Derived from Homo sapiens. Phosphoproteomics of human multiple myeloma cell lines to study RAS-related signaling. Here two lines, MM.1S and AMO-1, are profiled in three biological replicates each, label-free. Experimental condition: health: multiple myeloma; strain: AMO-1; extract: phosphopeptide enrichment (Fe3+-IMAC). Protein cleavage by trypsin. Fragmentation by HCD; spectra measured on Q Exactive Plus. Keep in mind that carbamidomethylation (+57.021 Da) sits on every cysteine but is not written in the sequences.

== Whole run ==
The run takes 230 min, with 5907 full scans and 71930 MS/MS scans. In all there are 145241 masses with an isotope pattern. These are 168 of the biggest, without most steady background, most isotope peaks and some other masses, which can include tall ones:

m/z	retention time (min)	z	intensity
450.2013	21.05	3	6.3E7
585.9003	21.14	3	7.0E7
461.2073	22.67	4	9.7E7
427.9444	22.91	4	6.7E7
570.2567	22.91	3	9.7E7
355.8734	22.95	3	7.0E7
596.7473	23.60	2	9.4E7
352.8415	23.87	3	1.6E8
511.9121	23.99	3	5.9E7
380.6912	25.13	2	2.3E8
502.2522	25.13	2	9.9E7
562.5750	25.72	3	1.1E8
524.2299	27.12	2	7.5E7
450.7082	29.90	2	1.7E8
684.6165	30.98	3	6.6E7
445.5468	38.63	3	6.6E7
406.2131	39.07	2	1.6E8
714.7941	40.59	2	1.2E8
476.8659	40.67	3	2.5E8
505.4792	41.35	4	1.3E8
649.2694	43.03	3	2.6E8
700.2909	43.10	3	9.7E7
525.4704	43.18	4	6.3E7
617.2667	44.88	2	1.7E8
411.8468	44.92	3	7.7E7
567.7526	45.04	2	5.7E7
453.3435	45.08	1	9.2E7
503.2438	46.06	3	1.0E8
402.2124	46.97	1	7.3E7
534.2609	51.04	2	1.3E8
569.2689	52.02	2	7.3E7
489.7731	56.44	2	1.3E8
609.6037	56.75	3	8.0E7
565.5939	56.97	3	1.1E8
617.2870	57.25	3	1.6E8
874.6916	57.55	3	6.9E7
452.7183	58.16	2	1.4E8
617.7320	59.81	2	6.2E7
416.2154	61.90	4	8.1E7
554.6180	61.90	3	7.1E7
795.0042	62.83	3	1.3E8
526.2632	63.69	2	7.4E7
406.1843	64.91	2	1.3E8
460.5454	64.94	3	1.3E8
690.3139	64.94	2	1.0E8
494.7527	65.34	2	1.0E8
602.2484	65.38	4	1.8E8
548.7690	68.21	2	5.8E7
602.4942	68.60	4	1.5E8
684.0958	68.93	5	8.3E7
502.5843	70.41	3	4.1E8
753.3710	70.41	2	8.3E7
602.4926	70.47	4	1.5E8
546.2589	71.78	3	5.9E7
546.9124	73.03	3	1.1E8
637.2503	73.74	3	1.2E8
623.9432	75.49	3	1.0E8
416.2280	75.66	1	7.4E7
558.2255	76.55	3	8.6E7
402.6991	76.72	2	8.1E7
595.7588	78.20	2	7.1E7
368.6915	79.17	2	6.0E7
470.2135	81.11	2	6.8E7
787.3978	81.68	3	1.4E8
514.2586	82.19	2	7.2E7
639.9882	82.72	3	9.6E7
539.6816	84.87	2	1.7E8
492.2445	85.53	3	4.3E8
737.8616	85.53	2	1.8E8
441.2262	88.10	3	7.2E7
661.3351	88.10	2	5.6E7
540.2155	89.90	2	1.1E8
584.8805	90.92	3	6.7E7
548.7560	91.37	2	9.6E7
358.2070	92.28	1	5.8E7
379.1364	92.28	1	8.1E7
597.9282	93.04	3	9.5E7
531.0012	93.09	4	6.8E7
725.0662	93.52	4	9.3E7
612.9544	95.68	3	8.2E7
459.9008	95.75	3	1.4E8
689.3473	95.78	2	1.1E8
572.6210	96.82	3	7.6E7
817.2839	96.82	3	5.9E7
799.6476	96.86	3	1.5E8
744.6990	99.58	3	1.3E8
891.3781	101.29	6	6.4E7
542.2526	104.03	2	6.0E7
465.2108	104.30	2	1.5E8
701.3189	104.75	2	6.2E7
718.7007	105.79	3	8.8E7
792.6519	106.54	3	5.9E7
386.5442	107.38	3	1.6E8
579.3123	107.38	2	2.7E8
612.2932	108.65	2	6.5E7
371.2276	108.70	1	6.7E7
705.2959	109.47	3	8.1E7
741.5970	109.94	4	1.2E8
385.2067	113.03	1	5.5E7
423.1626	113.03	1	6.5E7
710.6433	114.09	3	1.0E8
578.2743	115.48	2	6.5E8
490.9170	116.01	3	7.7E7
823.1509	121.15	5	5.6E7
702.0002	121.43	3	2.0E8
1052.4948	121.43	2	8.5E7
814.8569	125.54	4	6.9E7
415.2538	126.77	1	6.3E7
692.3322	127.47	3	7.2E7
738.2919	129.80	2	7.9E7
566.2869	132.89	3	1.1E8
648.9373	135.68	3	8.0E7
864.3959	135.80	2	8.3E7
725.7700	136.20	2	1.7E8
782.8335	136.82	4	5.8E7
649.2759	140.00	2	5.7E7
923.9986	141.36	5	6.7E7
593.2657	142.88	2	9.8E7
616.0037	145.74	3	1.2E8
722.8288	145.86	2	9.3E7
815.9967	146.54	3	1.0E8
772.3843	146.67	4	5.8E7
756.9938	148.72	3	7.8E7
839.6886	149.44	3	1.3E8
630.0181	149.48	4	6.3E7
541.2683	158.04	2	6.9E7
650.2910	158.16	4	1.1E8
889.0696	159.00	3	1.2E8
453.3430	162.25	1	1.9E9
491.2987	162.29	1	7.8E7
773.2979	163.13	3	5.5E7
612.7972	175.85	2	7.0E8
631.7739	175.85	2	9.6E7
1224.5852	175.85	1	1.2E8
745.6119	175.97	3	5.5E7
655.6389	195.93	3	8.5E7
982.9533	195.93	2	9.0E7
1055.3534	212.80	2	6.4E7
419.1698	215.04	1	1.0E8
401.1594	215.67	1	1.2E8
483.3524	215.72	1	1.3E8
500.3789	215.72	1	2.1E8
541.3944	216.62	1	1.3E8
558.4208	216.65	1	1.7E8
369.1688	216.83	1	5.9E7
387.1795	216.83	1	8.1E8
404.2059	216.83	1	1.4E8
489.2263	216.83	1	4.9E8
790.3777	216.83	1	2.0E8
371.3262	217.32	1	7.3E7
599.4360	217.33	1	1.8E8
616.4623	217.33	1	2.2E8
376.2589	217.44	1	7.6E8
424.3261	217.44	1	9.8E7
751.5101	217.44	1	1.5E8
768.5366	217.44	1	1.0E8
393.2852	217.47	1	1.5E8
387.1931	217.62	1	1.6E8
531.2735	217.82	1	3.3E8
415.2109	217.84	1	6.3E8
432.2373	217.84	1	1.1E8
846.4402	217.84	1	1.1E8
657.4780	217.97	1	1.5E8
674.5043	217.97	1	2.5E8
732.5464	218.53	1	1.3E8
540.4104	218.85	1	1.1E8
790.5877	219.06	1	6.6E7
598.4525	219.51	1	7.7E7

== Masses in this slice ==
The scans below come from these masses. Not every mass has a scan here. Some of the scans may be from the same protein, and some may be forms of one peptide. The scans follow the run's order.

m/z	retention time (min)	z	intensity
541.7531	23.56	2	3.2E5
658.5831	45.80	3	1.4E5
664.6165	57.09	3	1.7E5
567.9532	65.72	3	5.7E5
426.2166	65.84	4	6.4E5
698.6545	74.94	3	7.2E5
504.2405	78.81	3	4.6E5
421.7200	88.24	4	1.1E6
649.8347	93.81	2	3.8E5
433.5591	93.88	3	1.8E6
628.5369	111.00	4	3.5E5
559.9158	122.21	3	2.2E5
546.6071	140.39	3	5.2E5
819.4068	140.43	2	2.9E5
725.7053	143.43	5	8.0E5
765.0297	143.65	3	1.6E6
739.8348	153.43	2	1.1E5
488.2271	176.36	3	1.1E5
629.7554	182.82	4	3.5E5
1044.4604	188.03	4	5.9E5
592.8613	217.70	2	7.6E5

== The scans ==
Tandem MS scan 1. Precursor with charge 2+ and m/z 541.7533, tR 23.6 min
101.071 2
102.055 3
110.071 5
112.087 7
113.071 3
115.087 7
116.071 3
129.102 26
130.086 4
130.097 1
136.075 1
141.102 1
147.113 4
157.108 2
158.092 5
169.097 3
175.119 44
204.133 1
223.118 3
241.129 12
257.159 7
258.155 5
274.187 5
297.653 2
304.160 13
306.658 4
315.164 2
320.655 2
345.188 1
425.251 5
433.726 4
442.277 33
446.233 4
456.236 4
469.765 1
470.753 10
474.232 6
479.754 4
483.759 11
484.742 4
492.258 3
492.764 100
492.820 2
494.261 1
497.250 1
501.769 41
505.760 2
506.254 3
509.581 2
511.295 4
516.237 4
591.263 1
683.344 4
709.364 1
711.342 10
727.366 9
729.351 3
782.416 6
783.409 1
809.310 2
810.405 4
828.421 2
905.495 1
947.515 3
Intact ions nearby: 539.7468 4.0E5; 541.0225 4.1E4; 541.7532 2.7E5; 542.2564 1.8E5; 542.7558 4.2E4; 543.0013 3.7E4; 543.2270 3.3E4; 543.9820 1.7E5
Annotated peaks: 175.119: y1+ +R, 274.187: y2+ +V, 442.277: y4+ +PA, 258.155: b2+ +TR, 345.188: b3+ +S, 474.232: b4+ +E, 809.310: b7+ +S[Phospho]PA, 157.108: y1-H2O+, 158.092: y1-NH3+, 257.159: y2-NH3+, 425.251: y4-NH3+, 511.295: y5-H3PO4+, 591.263: y5-H2O+, 727.366: y7-H3PO4+, 241.129: b2-NH3+, 320.655: b6-H3PO4++, 711.342: b7-H3PO4+, 810.405: b8-H3PO4+, 446.233: a4+, 492.764: precursor-H3PO4++, 141.102: int. PA-CO, 169.097: int. PA, 102.055: imm. E, 112.087: imm. R-NH3
Leading candidate: TRSES[Phospho]PAVR
Est. probability: 99%
From: DNA (cytosine-5)-methyltransferase 3B (DNMT3B, Q9UBC3)

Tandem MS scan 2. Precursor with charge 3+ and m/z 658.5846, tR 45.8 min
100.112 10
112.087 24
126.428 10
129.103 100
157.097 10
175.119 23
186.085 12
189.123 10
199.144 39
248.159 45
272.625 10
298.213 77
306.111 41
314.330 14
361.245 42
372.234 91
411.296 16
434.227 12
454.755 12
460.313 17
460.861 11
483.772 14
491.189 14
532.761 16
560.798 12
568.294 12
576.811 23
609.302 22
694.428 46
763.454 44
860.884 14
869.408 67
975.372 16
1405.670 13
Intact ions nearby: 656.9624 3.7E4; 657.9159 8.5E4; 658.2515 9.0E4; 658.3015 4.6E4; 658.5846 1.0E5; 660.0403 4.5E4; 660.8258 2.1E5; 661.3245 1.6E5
Annotated peaks: no assignments
Leading candidate: none found

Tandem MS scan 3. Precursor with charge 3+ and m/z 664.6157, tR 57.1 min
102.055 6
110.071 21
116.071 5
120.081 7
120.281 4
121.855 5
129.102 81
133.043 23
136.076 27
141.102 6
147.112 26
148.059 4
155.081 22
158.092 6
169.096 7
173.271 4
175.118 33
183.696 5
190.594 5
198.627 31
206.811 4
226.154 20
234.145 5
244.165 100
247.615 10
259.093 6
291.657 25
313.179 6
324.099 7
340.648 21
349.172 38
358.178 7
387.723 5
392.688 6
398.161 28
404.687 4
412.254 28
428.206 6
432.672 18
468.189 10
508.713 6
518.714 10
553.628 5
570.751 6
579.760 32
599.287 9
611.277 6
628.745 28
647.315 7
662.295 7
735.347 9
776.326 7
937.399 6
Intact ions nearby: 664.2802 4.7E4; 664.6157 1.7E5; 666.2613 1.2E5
Annotated peaks: 147.112: y1+ +K, 244.165: y2+ +P, 412.254: y4+ +PA, 735.347: y6+ +YC, 937.399: y8+ +SD, 247.615: b3++ +RRT[Phospho], 340.648: b5++ +AD, 398.161: b6++ +D, 628.745: b11++, 129.102: y1-H2O+, 226.154: y2-H2O+, 198.627: b3-H3PO4++, 234.145: b4-H3PO4++, 291.657: b5-H3PO4++, 349.172: b6-H3PO4++, 392.688: b7-H3PO4++, 432.672: b7-H2O++, 428.206: b8-H3PO4++, 468.189: b8-H2O++, 518.714: b9-H2O++, 579.760: b11-H3PO4++, 141.102: int. PA-CO, 169.096: int. PA, 324.099: int. YC, 133.043: imm. C(cam), 136.076: imm. Y
Leading candidate: RRT[Phospho]ADDSATSDYCPAPK isolated at M+1
Est. probability: 99%
From: DNA (cytosine-5)-methyltransferase 3B (DNMT3B, Q9UBC3)

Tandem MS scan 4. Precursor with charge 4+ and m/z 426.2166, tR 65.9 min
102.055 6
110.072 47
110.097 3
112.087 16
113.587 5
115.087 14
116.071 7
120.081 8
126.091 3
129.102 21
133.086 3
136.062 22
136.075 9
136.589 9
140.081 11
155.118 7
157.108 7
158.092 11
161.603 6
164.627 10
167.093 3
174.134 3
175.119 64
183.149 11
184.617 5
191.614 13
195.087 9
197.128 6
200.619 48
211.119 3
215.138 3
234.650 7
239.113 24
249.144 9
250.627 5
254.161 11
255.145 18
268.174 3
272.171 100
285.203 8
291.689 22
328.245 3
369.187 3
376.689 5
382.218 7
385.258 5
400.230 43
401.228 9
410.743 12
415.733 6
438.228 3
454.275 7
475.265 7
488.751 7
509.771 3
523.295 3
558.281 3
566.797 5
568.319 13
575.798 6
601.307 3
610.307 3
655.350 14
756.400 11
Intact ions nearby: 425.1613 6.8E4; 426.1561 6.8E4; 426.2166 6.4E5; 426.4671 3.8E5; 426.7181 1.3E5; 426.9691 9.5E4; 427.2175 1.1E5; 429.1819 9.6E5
Annotated peaks: 175.119: y1+ +R, 272.171: y2+ +P, 136.589: y2++, 385.258: y3+ +L, 285.203: b2+ +RK, 400.230: b3+ +D, 200.619: b3++, 249.144: b4++ +P, 475.265: b8++, 575.798: b10++ +SN, 157.108: y1-H2O+, 158.092: y1-NH3+, 254.161: y2-H2O+, 255.145: y2-NH3+, 184.617: y3-NH3++, 454.275: y4-H3PO4+, 568.319: y5-H3PO4+, 655.350: y6-H3PO4+, 756.400: y7-H3PO4+, 268.174: b2-NH3+, 382.218: b3-H2O+, 191.614: b3-H2O++, 415.733: b7-H2O++, 509.771: b9-H2O++, 566.797: b10-H2O++, 610.307: b11-H3PO4++, 197.128: int. LT-H2O, 211.119: int. TH-CO, 215.138: int. LT, 239.113: int. TH, 110.072: imm. H, 112.087: imm. R-NH3
Leading candidate: RKDPLTHTSNS[Phospho]LPR
Est. probability: 95%
From: Spastin (SPAST, Q9UBP0)

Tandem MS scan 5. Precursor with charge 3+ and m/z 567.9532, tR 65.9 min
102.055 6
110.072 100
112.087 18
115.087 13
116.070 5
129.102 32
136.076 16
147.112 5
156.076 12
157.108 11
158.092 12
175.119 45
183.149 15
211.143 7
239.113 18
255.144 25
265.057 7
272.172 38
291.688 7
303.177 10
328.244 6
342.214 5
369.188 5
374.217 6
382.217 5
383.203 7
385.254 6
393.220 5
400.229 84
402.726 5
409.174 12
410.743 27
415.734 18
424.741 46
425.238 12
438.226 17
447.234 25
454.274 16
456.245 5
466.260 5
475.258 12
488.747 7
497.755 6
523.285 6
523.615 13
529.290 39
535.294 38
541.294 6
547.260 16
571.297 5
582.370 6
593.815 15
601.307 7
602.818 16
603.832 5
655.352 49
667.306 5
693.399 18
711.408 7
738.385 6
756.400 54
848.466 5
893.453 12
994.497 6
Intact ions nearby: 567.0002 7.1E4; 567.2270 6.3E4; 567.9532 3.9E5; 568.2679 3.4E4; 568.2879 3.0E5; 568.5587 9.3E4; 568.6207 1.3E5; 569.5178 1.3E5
The same neutral mass as scan 4, in a different charge state and at about the same time. Shared peaks include that scan's b3+, b8++, y1+, y2+ and y3+.
Annotated peaks: 175.119: y1+ +R, 272.172: y2+ +P, 385.254: y3+ +L, 400.229: b3+ +RKD, 711.408: b6+ +PLT, 848.466: b7+ +H, 424.741: b7++, 475.258: b8++ +T, 157.108: y1-H2O+, 158.092: y1-NH3+, 255.144: y2-NH3+, 454.274: y4-H3PO4+, 655.352: y6-H3PO4+, 756.400: y7-H3PO4+, 893.453: y8-H3PO4+, 447.234: y8-H3PO4++, 994.497: y9-H3PO4+, 497.755: y9-H3PO4++, 602.818: y11-H3PO4++, 382.217: b3-H2O+, 383.203: b3-NH3+, 693.399: b6-H2O+, 415.734: b7-H2O++, 466.260: b8-H2O++, 535.294: precursor-H3PO4+++, 183.149: int. PL-CO, 211.143: int. PL, 239.113: int. TH, 110.072: imm. H, 112.087: imm. R-NH3
Leading candidate: RKDPLTHTSNS[Phospho]LPR
Est. probability: 85%
Runners-up: RKDPLTHTS[Phospho]NSLPR [15%]
These differ only in where the modification sits.
From: Spastin (SPAST, Q9UBP0)

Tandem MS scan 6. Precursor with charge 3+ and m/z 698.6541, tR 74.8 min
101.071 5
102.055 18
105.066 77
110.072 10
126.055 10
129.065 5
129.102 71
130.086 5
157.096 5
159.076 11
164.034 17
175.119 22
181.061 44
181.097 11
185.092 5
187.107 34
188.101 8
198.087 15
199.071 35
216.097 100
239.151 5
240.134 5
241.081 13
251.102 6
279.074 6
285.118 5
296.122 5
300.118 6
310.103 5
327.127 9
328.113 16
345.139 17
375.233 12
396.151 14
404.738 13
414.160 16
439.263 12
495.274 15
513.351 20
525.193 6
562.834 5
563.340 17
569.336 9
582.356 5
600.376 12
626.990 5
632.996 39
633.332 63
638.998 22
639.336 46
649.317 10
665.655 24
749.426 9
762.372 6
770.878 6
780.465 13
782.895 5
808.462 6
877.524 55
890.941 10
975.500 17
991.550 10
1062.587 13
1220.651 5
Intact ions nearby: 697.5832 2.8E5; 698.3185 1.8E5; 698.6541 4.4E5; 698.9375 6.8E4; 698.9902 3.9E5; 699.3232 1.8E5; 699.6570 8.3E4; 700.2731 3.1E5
Annotated peaks: 513.351: y4+, 600.376: y5+ +S, 975.500: y8+ +PT[Phospho]P, 216.097: b2+ +SQ, 345.139: b3+ +E, 129.102: y1-H2O+, 130.086: y1-NH3+, 780.465: y7-H3PO4+, 877.524: y8-H3PO4+, 439.263: y8-H3PO4++, 890.941: y18-H3PO4++, 198.087: b2-H2O+, 199.071: b2-NH3+, 327.127: b3-H2O+, 328.113: b3-NH3+, 414.160: b4-H2O+, 188.101: a2+, 101.071: imm. Q, 102.055: imm. E
Leading candidate: SQESGGTESAANPT[Phospho]PSPIRK
Est. probability: 60%
Runners-up: SQESGGTESAANPTPS[Phospho]PIRK [40%]
These differ only in where the modification sits.
From: G protein-regulated inducer of neurite outgrowth 3 (GPRIN3, Q6ZVF9)

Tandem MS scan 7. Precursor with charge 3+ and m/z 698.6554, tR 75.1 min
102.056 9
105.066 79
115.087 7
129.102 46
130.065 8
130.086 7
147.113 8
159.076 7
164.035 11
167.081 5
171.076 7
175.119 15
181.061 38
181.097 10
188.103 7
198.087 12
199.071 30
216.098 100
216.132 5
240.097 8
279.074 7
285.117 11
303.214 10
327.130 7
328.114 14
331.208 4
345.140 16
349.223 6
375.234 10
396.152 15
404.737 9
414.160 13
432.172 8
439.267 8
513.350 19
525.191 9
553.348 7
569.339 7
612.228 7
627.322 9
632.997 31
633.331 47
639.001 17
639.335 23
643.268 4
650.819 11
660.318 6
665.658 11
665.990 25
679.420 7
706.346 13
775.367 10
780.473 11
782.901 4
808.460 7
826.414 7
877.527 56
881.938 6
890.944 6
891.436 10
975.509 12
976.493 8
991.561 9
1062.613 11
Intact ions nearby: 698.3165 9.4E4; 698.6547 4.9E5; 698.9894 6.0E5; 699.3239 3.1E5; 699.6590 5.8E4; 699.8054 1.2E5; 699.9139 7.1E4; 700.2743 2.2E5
Annotated peaks: 147.113: y1+ +K, 303.214: y2+ +R, 513.350: y4+ +PI, 975.509: y8+, 216.098: b2+ +SQ, 345.140: b3+ +E, 432.172: b4+ +S, 129.102: y1-H2O+, 130.086: y1-NH3+, 679.420: y6-H3PO4+, 780.473: y7-H3PO4+, 877.527: y8-H3PO4+, 439.267: y8-H3PO4++, 991.561: y9-H3PO4+, 1062.613: y10-H3PO4+, 650.819: y12-H2O++, 782.901: y16-H3PO4++, 890.944: y18-H3PO4++, 198.087: b2-H2O+, 199.071: b2-NH3+, 327.130: b3-H2O+, 328.114: b3-NH3+, 414.160: b4-H2O+, 188.103: a2+, 665.990: precursor-H3PO4+++, 159.076: int. GT, 102.056: imm. E
Leading candidate: SQESGGTESAANPTPS[Phospho]PIRK
Est. probability: 65%
Runners-up: SQESGGTESAANPT[Phospho]PSPIRK [35%]
These differ only in where the modification sits.
From: G protein-regulated inducer of neurite outgrowth 3 (GPRIN3, Q6ZVF9)

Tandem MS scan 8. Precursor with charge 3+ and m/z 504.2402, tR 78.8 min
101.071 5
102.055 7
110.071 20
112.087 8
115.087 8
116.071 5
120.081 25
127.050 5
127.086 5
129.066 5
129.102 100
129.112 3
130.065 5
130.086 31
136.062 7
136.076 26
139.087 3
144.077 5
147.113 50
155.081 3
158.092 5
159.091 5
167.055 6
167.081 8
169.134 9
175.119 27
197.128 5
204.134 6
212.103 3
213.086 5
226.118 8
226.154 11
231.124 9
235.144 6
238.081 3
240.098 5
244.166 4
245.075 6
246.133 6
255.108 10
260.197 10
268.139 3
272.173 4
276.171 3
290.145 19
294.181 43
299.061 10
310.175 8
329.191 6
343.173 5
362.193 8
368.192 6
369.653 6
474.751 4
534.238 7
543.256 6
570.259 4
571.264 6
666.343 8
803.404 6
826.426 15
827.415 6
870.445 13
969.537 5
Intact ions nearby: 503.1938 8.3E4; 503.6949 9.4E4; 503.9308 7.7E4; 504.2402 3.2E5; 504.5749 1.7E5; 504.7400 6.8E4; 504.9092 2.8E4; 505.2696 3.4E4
Annotated peaks: 147.113: y1+ +K, 294.181: y2+ +F, 666.343: y6+, 803.404: y7+ +H, 129.102: y1-H2O+, 130.086: y1-NH3+, 276.171: y2-H2O+, 255.108: b3-H3PO4+, 368.192: b4-H3PO4+, 144.077: a2+, 110.071: imm. H, 120.081: imm. F
Leading candidate: NGT[Phospho]LNKHSGIDFK
Est. probability: 99%
From: Scaffold protein ILK (ILK, Q13418)

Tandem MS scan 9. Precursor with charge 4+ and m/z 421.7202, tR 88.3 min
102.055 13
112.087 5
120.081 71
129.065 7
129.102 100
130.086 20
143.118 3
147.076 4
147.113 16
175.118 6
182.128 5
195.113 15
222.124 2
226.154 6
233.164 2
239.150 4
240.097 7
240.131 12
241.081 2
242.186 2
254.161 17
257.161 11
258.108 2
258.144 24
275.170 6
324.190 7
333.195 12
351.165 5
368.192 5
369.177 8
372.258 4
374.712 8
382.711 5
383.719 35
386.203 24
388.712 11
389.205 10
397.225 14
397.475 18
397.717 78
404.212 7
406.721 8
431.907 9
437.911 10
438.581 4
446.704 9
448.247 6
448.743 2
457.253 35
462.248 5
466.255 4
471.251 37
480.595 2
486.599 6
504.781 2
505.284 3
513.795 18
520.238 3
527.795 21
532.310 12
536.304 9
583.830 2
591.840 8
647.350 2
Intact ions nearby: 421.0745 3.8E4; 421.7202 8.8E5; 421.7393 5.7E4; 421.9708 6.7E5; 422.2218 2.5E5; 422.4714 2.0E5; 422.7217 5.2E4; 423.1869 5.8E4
Annotated peaks: 147.113: y1+ +K, 275.170: y2+ +Q, 404.212: y3+ +E, 532.310: y4+ +K, 254.161: b2+ +RP, 446.704: b7++, 520.238: b8++ +F, 129.102: y1-H2O+, 130.086: y1-NH3+, 257.161: y2-H2O+, 258.144: y2-NH3+, 386.203: y3-H2O+, 333.195: b6-H3PO4++, 397.717: b7-H3PO4++, 471.251: b8-H3PO4++, 527.795: b9-H3PO4++, 591.840: b10-H3PO4++, 397.225: precursor-H3PO4++++, 240.097: int. EQ-H2O, 242.186: int. LK, 258.108: int. EQ, 102.055: imm. E, 112.087: imm. R-NH3, 120.081: imm. F, 397.475: precursor-H3PO4++++ isotope
Leading candidate: RPSRVS[Phospho]EFLKEQK
Est. probability: 50%
Runners-up: RPS[Phospho]RVSEFLKEQK [45%]
These differ only in where the modification sits.
From: G protein-regulated inducer of neurite outgrowth 3 (GPRIN3, Q6ZVF9)

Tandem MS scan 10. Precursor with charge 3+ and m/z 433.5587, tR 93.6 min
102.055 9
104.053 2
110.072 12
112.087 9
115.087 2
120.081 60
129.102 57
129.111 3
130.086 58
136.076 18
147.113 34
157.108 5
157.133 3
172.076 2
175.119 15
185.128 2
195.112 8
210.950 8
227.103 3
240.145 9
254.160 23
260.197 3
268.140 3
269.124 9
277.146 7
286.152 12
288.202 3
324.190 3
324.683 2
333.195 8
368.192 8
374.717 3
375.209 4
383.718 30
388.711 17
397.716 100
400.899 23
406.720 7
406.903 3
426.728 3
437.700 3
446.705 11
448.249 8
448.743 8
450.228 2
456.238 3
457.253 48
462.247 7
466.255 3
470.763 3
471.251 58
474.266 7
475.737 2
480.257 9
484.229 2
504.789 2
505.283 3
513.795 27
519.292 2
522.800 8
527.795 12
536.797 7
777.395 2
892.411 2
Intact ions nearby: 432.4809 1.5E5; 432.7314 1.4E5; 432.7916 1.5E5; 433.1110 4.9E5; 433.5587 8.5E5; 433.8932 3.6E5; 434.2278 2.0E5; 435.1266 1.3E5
Annotated peaks: 147.113: y1+ +K, 260.197: y2+ +L, 254.160: b2+ +RP, 892.411: b7+, 446.705: b7++, 129.102: y1-H2O+, 130.086: y1-NH3+, 474.266: y8-H3PO4++, 522.800: y9-H3PO4++, 240.145: b4-H3PO4++, 333.195: b6-H3PO4++, 397.716: b7-H3PO4++, 437.700: b7-H2O++, 471.251: b8-H3PO4++, 527.795: b9-H3PO4++, 129.111: a1+, 400.899: precursor-H3PO4+++, 102.055: imm. E, 112.087: imm. R-NH3, 120.081: imm. F
Leading candidate: RPS[Phospho]RVSEFLK
Est. probability: 80%
Runners-up: RPSRVS[Phospho]EFLK [15%]
These differ only in where the modification sits.
From: G protein-regulated inducer of neurite outgrowth 3 (GPRIN3, Q6ZVF9)

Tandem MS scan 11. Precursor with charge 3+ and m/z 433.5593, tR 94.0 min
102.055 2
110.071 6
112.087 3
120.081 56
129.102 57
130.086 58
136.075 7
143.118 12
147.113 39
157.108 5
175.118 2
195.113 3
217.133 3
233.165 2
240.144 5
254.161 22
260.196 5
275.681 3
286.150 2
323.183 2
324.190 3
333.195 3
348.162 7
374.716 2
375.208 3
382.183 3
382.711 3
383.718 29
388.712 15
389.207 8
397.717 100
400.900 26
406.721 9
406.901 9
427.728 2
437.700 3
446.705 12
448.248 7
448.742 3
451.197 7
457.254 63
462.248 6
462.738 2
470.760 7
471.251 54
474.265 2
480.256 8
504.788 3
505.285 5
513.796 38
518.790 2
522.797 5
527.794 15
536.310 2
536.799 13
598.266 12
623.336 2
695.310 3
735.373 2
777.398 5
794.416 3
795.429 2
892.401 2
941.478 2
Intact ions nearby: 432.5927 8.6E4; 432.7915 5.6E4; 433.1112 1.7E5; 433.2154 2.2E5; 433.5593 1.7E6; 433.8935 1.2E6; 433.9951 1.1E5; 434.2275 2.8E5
Annotated peaks: 147.113: y1+ +K, 260.196: y2+ +L, 536.310: y4+ +EF, 623.336: y5+ +S, 254.161: b2+ +RP, 382.183: b6++, 892.401: b7+ +E, 446.705: b7++, 129.102: y1-H2O+, 130.086: y1-NH3+, 474.265: y8-H3PO4++, 522.797: y9-H3PO4++, 323.183: b3-H3PO4+, 240.144: b4-H3PO4++, 333.195: b6-H3PO4++, 397.717: b7-H3PO4++, 437.700: b7-H2O++, 471.251: b8-H3PO4++, 527.794: b9-H3PO4++, 400.900: precursor-H3PO4+++, 102.055: imm. E, 112.087: imm. R-NH3, 120.081: imm. F
Leading candidate: RPS[Phospho]RVSEFLK
Est. probability: 99%
From: G protein-regulated inducer of neurite outgrowth 3 (GPRIN3, Q6ZVF9)

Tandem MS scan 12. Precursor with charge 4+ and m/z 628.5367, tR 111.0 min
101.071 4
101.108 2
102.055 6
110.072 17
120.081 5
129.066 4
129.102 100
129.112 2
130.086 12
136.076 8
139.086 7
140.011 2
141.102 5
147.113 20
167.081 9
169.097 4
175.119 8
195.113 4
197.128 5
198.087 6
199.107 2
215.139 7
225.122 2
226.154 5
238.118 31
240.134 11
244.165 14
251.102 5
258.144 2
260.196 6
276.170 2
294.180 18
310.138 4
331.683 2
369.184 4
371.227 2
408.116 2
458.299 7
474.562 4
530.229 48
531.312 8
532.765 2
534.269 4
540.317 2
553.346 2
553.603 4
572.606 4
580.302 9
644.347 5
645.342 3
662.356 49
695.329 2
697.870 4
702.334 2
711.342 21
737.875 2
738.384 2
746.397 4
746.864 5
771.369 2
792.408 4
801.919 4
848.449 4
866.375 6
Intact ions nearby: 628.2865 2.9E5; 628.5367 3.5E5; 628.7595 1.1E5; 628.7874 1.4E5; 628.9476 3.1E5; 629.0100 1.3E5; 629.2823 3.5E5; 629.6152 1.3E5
Annotated peaks: no assignments
Leading candidate: none found

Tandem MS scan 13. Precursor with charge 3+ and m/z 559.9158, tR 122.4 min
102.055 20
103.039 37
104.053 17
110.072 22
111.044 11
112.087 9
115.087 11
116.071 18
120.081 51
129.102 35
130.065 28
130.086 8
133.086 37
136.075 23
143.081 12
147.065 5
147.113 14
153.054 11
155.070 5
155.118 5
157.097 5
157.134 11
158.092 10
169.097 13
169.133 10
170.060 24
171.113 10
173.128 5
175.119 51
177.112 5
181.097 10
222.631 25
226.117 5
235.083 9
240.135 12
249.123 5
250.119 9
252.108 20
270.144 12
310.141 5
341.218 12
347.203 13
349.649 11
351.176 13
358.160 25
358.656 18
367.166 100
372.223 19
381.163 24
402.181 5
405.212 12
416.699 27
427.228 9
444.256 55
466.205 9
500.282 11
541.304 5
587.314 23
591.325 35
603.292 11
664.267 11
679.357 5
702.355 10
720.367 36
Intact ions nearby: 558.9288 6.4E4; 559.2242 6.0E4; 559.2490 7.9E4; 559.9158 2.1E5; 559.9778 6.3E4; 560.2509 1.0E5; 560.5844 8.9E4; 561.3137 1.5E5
Annotated peaks: 175.119: y1+ +R, 347.203: y3+ +AT, 444.256: y4+ +P, 222.631: y4++, 591.325: y5+ +F, 720.367: y6+ +E, 252.108: b2+ +NH, 351.176: b3+ +V, 466.205: b4+ +D, 158.092: y1-NH3+, 427.228: y4-NH3+, 702.355: y6-H2O+, 235.083: b2-NH3+, 664.267: b6-H3PO4+, 381.163: b7-H3PO4++, 270.144: int. PAT, 102.055: imm. E, 110.072: imm. H, 112.087: imm. R-NH3, 120.081: imm. F
Leading candidate: NHVDES[Phospho]PVEFPATR
Est. probability: 99%
From: DNA (cytosine-5)-methyltransferase 3B (DNMT3B, Q9UBC3)

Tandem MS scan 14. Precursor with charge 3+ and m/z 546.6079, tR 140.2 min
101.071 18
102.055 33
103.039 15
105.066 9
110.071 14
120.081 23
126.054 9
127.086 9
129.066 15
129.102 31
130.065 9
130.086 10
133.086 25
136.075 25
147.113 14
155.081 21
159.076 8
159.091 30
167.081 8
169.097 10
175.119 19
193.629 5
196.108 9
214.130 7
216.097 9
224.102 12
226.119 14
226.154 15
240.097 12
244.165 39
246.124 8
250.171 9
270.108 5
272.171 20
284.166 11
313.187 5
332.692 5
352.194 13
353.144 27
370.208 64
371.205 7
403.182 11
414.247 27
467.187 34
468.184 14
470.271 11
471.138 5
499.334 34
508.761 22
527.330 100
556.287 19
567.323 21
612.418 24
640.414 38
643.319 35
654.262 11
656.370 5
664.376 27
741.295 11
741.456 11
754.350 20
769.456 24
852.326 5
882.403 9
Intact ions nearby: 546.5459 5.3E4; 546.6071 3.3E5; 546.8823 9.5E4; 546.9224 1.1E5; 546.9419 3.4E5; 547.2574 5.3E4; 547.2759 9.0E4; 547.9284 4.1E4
Annotated peaks: 147.113: y1+ +K, 244.165: y2+ +P, 468.184: y4+ +GS[Phospho], 654.262: y5+ +W, 741.295: y6+ +S, 214.130: b2+ +GR, 414.247: b4+ +TV, 527.330: b5+ +I, 640.414: b6+ +I, 769.456: b7+ +E, 129.102: y1-H2O+, 130.086: y1-NH3+, 226.154: y2-H2O+, 313.187: y3-H3PO4+, 370.208: y4-H3PO4+, 556.287: y5-H3PO4+, 643.319: y6-H3PO4+, 852.326: y7-NH3+, 499.334: a5+, 612.418: a6+, 741.456: a7+, 101.071: imm. Q, 102.055: imm. E, 159.091: imm. W
Leading candidate: GRTVIIEQSWGS[Phospho]PK
Est. probability: 99%
From: 60 kDa heat shock protein, mitochondrial (HSPD1, P10809)

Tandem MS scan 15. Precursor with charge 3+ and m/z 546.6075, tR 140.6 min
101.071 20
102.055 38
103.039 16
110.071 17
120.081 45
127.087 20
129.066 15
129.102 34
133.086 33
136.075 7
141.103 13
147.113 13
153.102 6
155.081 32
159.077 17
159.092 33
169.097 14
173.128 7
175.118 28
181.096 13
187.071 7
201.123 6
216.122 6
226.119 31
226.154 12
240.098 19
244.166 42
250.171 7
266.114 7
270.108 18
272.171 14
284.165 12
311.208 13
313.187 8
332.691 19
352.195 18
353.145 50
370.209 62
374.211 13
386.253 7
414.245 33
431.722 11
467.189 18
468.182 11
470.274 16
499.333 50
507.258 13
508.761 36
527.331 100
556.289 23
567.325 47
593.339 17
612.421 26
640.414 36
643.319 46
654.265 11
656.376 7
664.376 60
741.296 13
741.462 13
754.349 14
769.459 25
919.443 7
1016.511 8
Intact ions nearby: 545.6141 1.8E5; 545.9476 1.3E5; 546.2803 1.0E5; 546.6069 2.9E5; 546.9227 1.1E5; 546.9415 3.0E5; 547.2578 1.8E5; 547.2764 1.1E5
The same precursor as scan 14 and at about the same time. Recurring here: that scan's b5+, b6+, b7+, y1+, y2+, y4+, y5+ and y6+.
Annotated peaks: 147.113: y1+ +K, 244.166: y2+ +P, 468.182: y4+ +GS[Phospho], 654.265: y5+ +W, 741.296: y6+ +S, 414.245: b4+, 527.331: b5+ +I, 640.414: b6+ +I, 769.459: b7+ +E, 129.102: y1-H2O+, 226.154: y2-H2O+, 313.187: y3-H3PO4+, 370.209: y4-H3PO4+, 556.289: y5-H3PO4+, 643.319: y6-H3PO4+, 507.258: y9-H3PO4++, 386.253: a4+, 499.333: a5+, 612.421: a6+, 741.462: a7+, 101.071: imm. Q, 102.055: imm. E, 159.092: imm. W
Leading candidate: GRTVIIEQSWGS[Phospho]PK
Est. probability: 99%
From: 60 kDa heat shock protein, mitochondrial (HSPD1, P10809)

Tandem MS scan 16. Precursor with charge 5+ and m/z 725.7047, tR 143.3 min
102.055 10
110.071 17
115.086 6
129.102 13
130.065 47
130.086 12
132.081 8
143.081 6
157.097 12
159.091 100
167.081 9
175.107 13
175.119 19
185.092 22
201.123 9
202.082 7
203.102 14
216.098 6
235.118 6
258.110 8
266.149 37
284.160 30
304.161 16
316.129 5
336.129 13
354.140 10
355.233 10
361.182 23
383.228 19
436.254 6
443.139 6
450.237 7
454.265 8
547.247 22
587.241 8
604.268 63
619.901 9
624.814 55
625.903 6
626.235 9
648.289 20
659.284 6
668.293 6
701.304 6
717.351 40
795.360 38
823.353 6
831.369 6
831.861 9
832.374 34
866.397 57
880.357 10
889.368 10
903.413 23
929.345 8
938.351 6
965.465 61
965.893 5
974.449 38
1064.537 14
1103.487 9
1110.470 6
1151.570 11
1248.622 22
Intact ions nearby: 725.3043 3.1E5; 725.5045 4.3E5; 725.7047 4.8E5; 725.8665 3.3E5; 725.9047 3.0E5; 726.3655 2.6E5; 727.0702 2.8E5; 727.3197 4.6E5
Annotated peaks: 175.119: y1+ +R, 304.161: y2+ +E, 547.247: y4+ +NE, 604.268: y5+ +G, 717.351: y6+ +L, 832.374: y7+ +D, 903.413: y8+ +A, 974.449: y9+ +A, 1103.487: y10+ +E, 354.140: b3+ +ESH, 938.351: b16++, 625.903: b16+++, 587.241: y5-NH3+, 336.129: b3-H2O+, 668.293: b12-H3PO4++, 831.861: b15-H3PO4++, 889.368: b16-H3PO4++, 929.345: b16-H2O++, 102.055: a1+, 115.086: int. AA-CO, 129.102: int. GV-CO, 143.081: int. AA, 157.097: int. GV, 202.082: int. SN, 235.118: int. HP, 258.110: int. AAD, 316.129: int. WE, 443.139: int. PDDD, 110.071: imm. H, 159.091: imm. W, 626.235: b16+++ isotope
Leading candidate: ESHPHGVKRS[Phospho]AS[Phospho]PDDDLGSSNWEAADLGNEER isolated at M+2
Est. probability: 60%
Runners-up: ES[Phospho]HPHGVKRSAS[Phospho]PDDDLGSSNWEAADLGNEER isolated at M+2 [20%]; ES[Phospho]HPHGVKRS[Phospho]ASPDDDLGSSNWEAADLGNEER isolated at M+2 [5%]; anything else [15%]
These differ only in where the modification sits.
From: Small acidic protein (SMAP, O00193)

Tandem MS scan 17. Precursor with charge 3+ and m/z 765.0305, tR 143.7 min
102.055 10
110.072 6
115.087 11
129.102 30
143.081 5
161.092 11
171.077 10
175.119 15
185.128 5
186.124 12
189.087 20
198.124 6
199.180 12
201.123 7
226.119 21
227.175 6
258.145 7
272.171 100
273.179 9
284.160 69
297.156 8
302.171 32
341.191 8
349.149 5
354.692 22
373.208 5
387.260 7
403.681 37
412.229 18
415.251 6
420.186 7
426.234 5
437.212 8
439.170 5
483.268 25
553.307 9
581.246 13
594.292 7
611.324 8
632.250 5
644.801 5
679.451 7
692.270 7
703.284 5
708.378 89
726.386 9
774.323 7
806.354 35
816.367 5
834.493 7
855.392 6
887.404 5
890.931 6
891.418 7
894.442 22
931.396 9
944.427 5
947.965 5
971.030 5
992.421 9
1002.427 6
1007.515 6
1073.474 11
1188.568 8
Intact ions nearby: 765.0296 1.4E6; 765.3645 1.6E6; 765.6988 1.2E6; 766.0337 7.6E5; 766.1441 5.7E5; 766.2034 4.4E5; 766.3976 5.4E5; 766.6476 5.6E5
Annotated peaks: 175.119: y1+ +R, 272.171: y2+ +P, 439.170: y3+ +S[Phospho], 581.246: y5+ +AA, 806.354: y7+ +PQ, 403.681: y7++, 992.421: y9+ +GE, 189.087: b2+ +TS, 302.171: b3+ +L, 415.251: b4+ +I, 1188.568: b12+, 341.191: y3-H3PO4+, 412.229: y4-H3PO4+, 483.268: y5-H3PO4+, 611.324: y6-H3PO4+, 692.270: y6-NH3+, 708.378: y7-H3PO4+, 354.692: y7-H3PO4++, 894.442: y9-H3PO4+, 890.931: y18-H3PO4++, 931.396: y18-NH3++, 171.077: b2-H2O+, 284.160: b3-H2O+, 161.092: a2+, 387.260: a4+, 115.087: int. AA-CO, 143.081: int. AA, 185.128: int. IA, 186.124: int. GK, 198.124: int. PQ-CO, 199.180: int. LI-CO, 201.123: int. SL, 226.119: int. PQ, 227.175: int. LI, 258.145: int. KE, 297.156: int. PQA, 102.055: imm. E
Leading candidate: TSLIAASGKEDDLGEPQAAS[Phospho]PR
Est. probability: 99%
From: G protein-regulated inducer of neurite outgrowth 3 (GPRIN3, Q6ZVF9)

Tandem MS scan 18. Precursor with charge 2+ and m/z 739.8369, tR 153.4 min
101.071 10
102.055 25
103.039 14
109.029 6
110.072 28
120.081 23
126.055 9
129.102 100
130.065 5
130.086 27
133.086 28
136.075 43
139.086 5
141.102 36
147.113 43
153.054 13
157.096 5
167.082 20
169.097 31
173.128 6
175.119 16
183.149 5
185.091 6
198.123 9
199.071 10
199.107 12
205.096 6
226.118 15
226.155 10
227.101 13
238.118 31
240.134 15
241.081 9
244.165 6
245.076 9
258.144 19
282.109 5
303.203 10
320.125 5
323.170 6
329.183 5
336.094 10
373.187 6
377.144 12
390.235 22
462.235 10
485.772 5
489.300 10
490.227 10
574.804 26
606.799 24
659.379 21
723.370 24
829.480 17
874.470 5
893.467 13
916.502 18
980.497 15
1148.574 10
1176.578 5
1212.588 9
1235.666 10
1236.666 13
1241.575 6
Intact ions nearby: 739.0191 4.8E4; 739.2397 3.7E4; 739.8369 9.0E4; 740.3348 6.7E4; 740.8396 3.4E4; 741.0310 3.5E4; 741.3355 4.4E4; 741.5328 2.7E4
Annotated peaks: 147.113: y1+ +K, 303.203: y3+ +GV, 390.235: y4+ +S, 489.300: y5+ +V, 723.370: y7+ +SM[Oxidation], 893.467: y9+ +GL, 980.497: y10+ +S, 169.097: b2+ +AP, 336.094: b3+ +S[Phospho], 129.102: y1-H2O+, 130.086: y1-NH3+, 829.480: y9-CH4SO+, 1212.588: y12-H3PO4+, 606.799: y12-H3PO4++, 238.118: b3-H3PO4+, 141.102: a2+, 240.134: int. SGL-H2O, 258.144: int. SGL, 136.075: imm. Y
Leading candidate: APS[Phospho]YSGLSM[Oxidation]VSGVK
Est. probability: 99%
From: Spastin (SPAST, Q9UBP0)

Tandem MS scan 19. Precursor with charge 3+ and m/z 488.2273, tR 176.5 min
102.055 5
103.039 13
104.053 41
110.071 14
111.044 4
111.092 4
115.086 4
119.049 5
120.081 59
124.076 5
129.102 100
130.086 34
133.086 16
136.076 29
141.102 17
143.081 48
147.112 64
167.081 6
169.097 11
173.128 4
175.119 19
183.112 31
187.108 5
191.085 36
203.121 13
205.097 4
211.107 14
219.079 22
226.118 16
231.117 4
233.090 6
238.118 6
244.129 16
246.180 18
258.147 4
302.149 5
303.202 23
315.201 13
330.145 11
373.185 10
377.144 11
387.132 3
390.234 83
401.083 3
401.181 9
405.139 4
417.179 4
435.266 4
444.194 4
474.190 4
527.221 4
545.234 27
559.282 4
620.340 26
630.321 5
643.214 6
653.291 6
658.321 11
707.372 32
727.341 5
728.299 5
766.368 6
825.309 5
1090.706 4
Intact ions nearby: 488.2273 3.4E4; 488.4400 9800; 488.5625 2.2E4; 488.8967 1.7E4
Relative to scan 18, the neutral mass is about 16.00 Da lighter. The peaks in common include that scan's b2+, y1+, y3+ and y4+. Shifted by that mass: scan 18's y7+ to 707.372.
Annotated peaks: 147.112: y1+ +K, 246.180: y2+ +V, 303.202: y3+ +G, 390.234: y4+ +S, 620.340: y6+ +MV, 707.372: y7+ +S, 169.097: b2+ +AP, 643.214: b6+, 129.102: y1-H2O+, 130.086: y1-NH3+, 187.108: y4-NH3++, 238.118: b3-H3PO4+, 401.181: b4-H3PO4+, 545.234: b6-H3PO4+, 658.321: b7-H3PO4+, 825.309: b8-H2O+, 141.102: a2+, 191.085: int. SM-CO, 203.121: int. MV-CO, 219.079: int. SM, 226.118: int. VSG-H2O, 231.117: int. MV, 244.129: int. VSG, 104.053: imm. M, 136.076: imm. Y
Leading candidate: APS[Phospho]YSGLSMVSGVK
Est. probability: 75%
Runners-up: APSYS[Phospho]GLSMVSGVK [25%]
These differ only in where the modification sits.
From: Spastin (SPAST, Q9UBP0)

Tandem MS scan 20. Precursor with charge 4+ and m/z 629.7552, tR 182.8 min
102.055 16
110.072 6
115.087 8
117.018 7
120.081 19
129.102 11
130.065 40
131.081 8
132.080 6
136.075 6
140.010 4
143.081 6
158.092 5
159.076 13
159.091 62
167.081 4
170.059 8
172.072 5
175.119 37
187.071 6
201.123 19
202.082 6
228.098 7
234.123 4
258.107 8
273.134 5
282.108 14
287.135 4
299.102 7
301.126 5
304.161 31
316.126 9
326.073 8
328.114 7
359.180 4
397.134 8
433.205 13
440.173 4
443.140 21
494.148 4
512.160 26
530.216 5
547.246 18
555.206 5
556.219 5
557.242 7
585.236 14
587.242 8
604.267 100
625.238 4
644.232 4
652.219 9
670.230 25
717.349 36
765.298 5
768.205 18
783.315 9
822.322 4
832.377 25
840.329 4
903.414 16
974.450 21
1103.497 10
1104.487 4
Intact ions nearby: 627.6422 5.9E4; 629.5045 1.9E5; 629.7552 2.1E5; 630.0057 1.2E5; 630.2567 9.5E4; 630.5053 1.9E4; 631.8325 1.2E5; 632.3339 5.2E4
Annotated peaks: 175.119: y1+ +R, 304.161: y2+ +E, 433.205: y3+ +E, 547.246: y4+ +N, 604.267: y5+ +G, 717.349: y6+ +L, 359.180: y6++, 832.377: y7+ +D, 903.414: y8+ +A, 974.450: y9+ +A, 1103.497: y10+ +E, 159.076: b2+ +SA, 326.073: b3+ +S[Phospho], 768.205: b7+, 158.092: y1-NH3+, 287.135: y2-NH3+, 530.216: y4-NH3+, 587.242: y5-NH3+, 228.098: b3-H3PO4+, 440.173: b5-H3PO4+, 555.206: b6-H3PO4+, 670.230: b7-H3PO4+, 783.315: b8-H3PO4+, 840.329: b9-H3PO4+, 131.081: a2+, 625.238: precursor-NH3++++, 115.087: int. AA-CO, 143.081: int. AA, 172.072: int. GN, 187.071: int. AD, 202.082: int. SN, 258.107: int. AAD, 273.134: int. NW-CO, 301.126: int. NW, 316.126: int. WE, 328.114: int. PDD, 443.140: int. PDDD, 102.055: imm. E, 159.091: imm. W
Leading candidate: SAS[Phospho]PDDDLGSSNWEAADLGNEER isolated at M+1
Est. probability: 95%
From: Small acidic protein (SMAP, O00193)

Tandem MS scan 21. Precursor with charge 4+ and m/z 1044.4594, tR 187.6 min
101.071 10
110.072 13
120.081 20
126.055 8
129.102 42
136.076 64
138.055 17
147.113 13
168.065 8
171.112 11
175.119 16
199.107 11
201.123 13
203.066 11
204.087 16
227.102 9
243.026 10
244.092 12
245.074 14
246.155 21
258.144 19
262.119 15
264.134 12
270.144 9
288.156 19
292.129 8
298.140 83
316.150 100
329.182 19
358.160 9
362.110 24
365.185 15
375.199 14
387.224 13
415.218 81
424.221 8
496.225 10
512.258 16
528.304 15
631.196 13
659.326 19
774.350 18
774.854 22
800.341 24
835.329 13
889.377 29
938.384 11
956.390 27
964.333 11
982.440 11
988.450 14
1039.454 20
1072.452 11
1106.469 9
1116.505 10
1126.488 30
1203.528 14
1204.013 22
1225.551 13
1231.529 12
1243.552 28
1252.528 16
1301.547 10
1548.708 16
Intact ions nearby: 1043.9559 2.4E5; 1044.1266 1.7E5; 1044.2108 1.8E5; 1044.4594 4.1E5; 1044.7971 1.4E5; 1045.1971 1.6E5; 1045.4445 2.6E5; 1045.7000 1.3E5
Annotated peaks: no assignments
Leading candidate: not identified

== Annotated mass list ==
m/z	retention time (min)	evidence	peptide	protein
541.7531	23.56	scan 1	TRSES[Phospho]PAVR	DNMT3B
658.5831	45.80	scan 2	not assigned	-
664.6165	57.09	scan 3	RRT[Phospho]ADDSATSDYCPAPK isolated at M+1	DNMT3B
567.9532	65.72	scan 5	RKDPLTHTSNS[Phospho]LPR (site uncertain)	SPAST
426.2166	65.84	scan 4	RKDPLTHTSNS[Phospho]LPR	SPAST
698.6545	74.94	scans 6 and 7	SQESGGTESAANPTPS[Phospho]PIRK (site uncertain)	GPRIN3
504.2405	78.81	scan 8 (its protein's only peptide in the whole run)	NGT[Phospho]LNKHSGIDFK	ILK (rests on one peptide)
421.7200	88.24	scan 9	RPSRVS[Phospho]EFLKEQK (site uncertain)	GPRIN3
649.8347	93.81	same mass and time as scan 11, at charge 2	RPS[Phospho]RVSEFLK	GPRIN3
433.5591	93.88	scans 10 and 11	RPS[Phospho]RVSEFLK	GPRIN3
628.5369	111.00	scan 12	not assigned	-
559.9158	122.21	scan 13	NHVDES[Phospho]PVEFPATR	DNMT3B
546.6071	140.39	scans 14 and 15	GRTVIIEQSWGS[Phospho]PK	HSPD1
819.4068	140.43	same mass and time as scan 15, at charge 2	GRTVIIEQSWGS[Phospho]PK	HSPD1
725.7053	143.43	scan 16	ESHPHGVKRS[Phospho]AS[Phospho]PDDDLGSSNWEAADLGNEER isolated at M+2 (site uncertain)	SMAP
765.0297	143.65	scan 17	TSLIAASGKEDDLGEPQAAS[Phospho]PR	GPRIN3
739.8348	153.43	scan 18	APS[Phospho]YSGLSM[Oxidation]VSGVK	SPAST
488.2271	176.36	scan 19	APS[Phospho]YSGLSMVSGVK (site uncertain)	SPAST
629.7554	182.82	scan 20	SAS[Phospho]PDDDLGSSNWEAADLGNEER isolated at M+1	SMAP
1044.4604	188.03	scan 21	not assigned	-
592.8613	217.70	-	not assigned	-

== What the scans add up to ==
- Scans 1, 3 and 13: 3 peptides of DNA (cytosine-5)-methyltransferase 3B (DNMT3B, Q9UBC3). These scans cover residues 96-104, 131-144 and 381-397 of its 853 residues.
- Scans 4, 5, 18 and 19: 2 peptides of Spastin (SPAST, Q9UBP0). These scans cover residues 235-248 and 266-279 of its 616 residues.
- Scans 6, 7, 9, 10, 11 and 17: 4 peptides of G protein-regulated inducer of neurite outgrowth 3 (GPRIN3, Q6ZVF9). These scans cover residues 13-34, 568-587 and 634-646 of its 776 residues.
- Scans 16 and 20: 2 peptides of Small acidic protein (SMAP, O00193). These scans cover residues 6-37 of its 183 residues.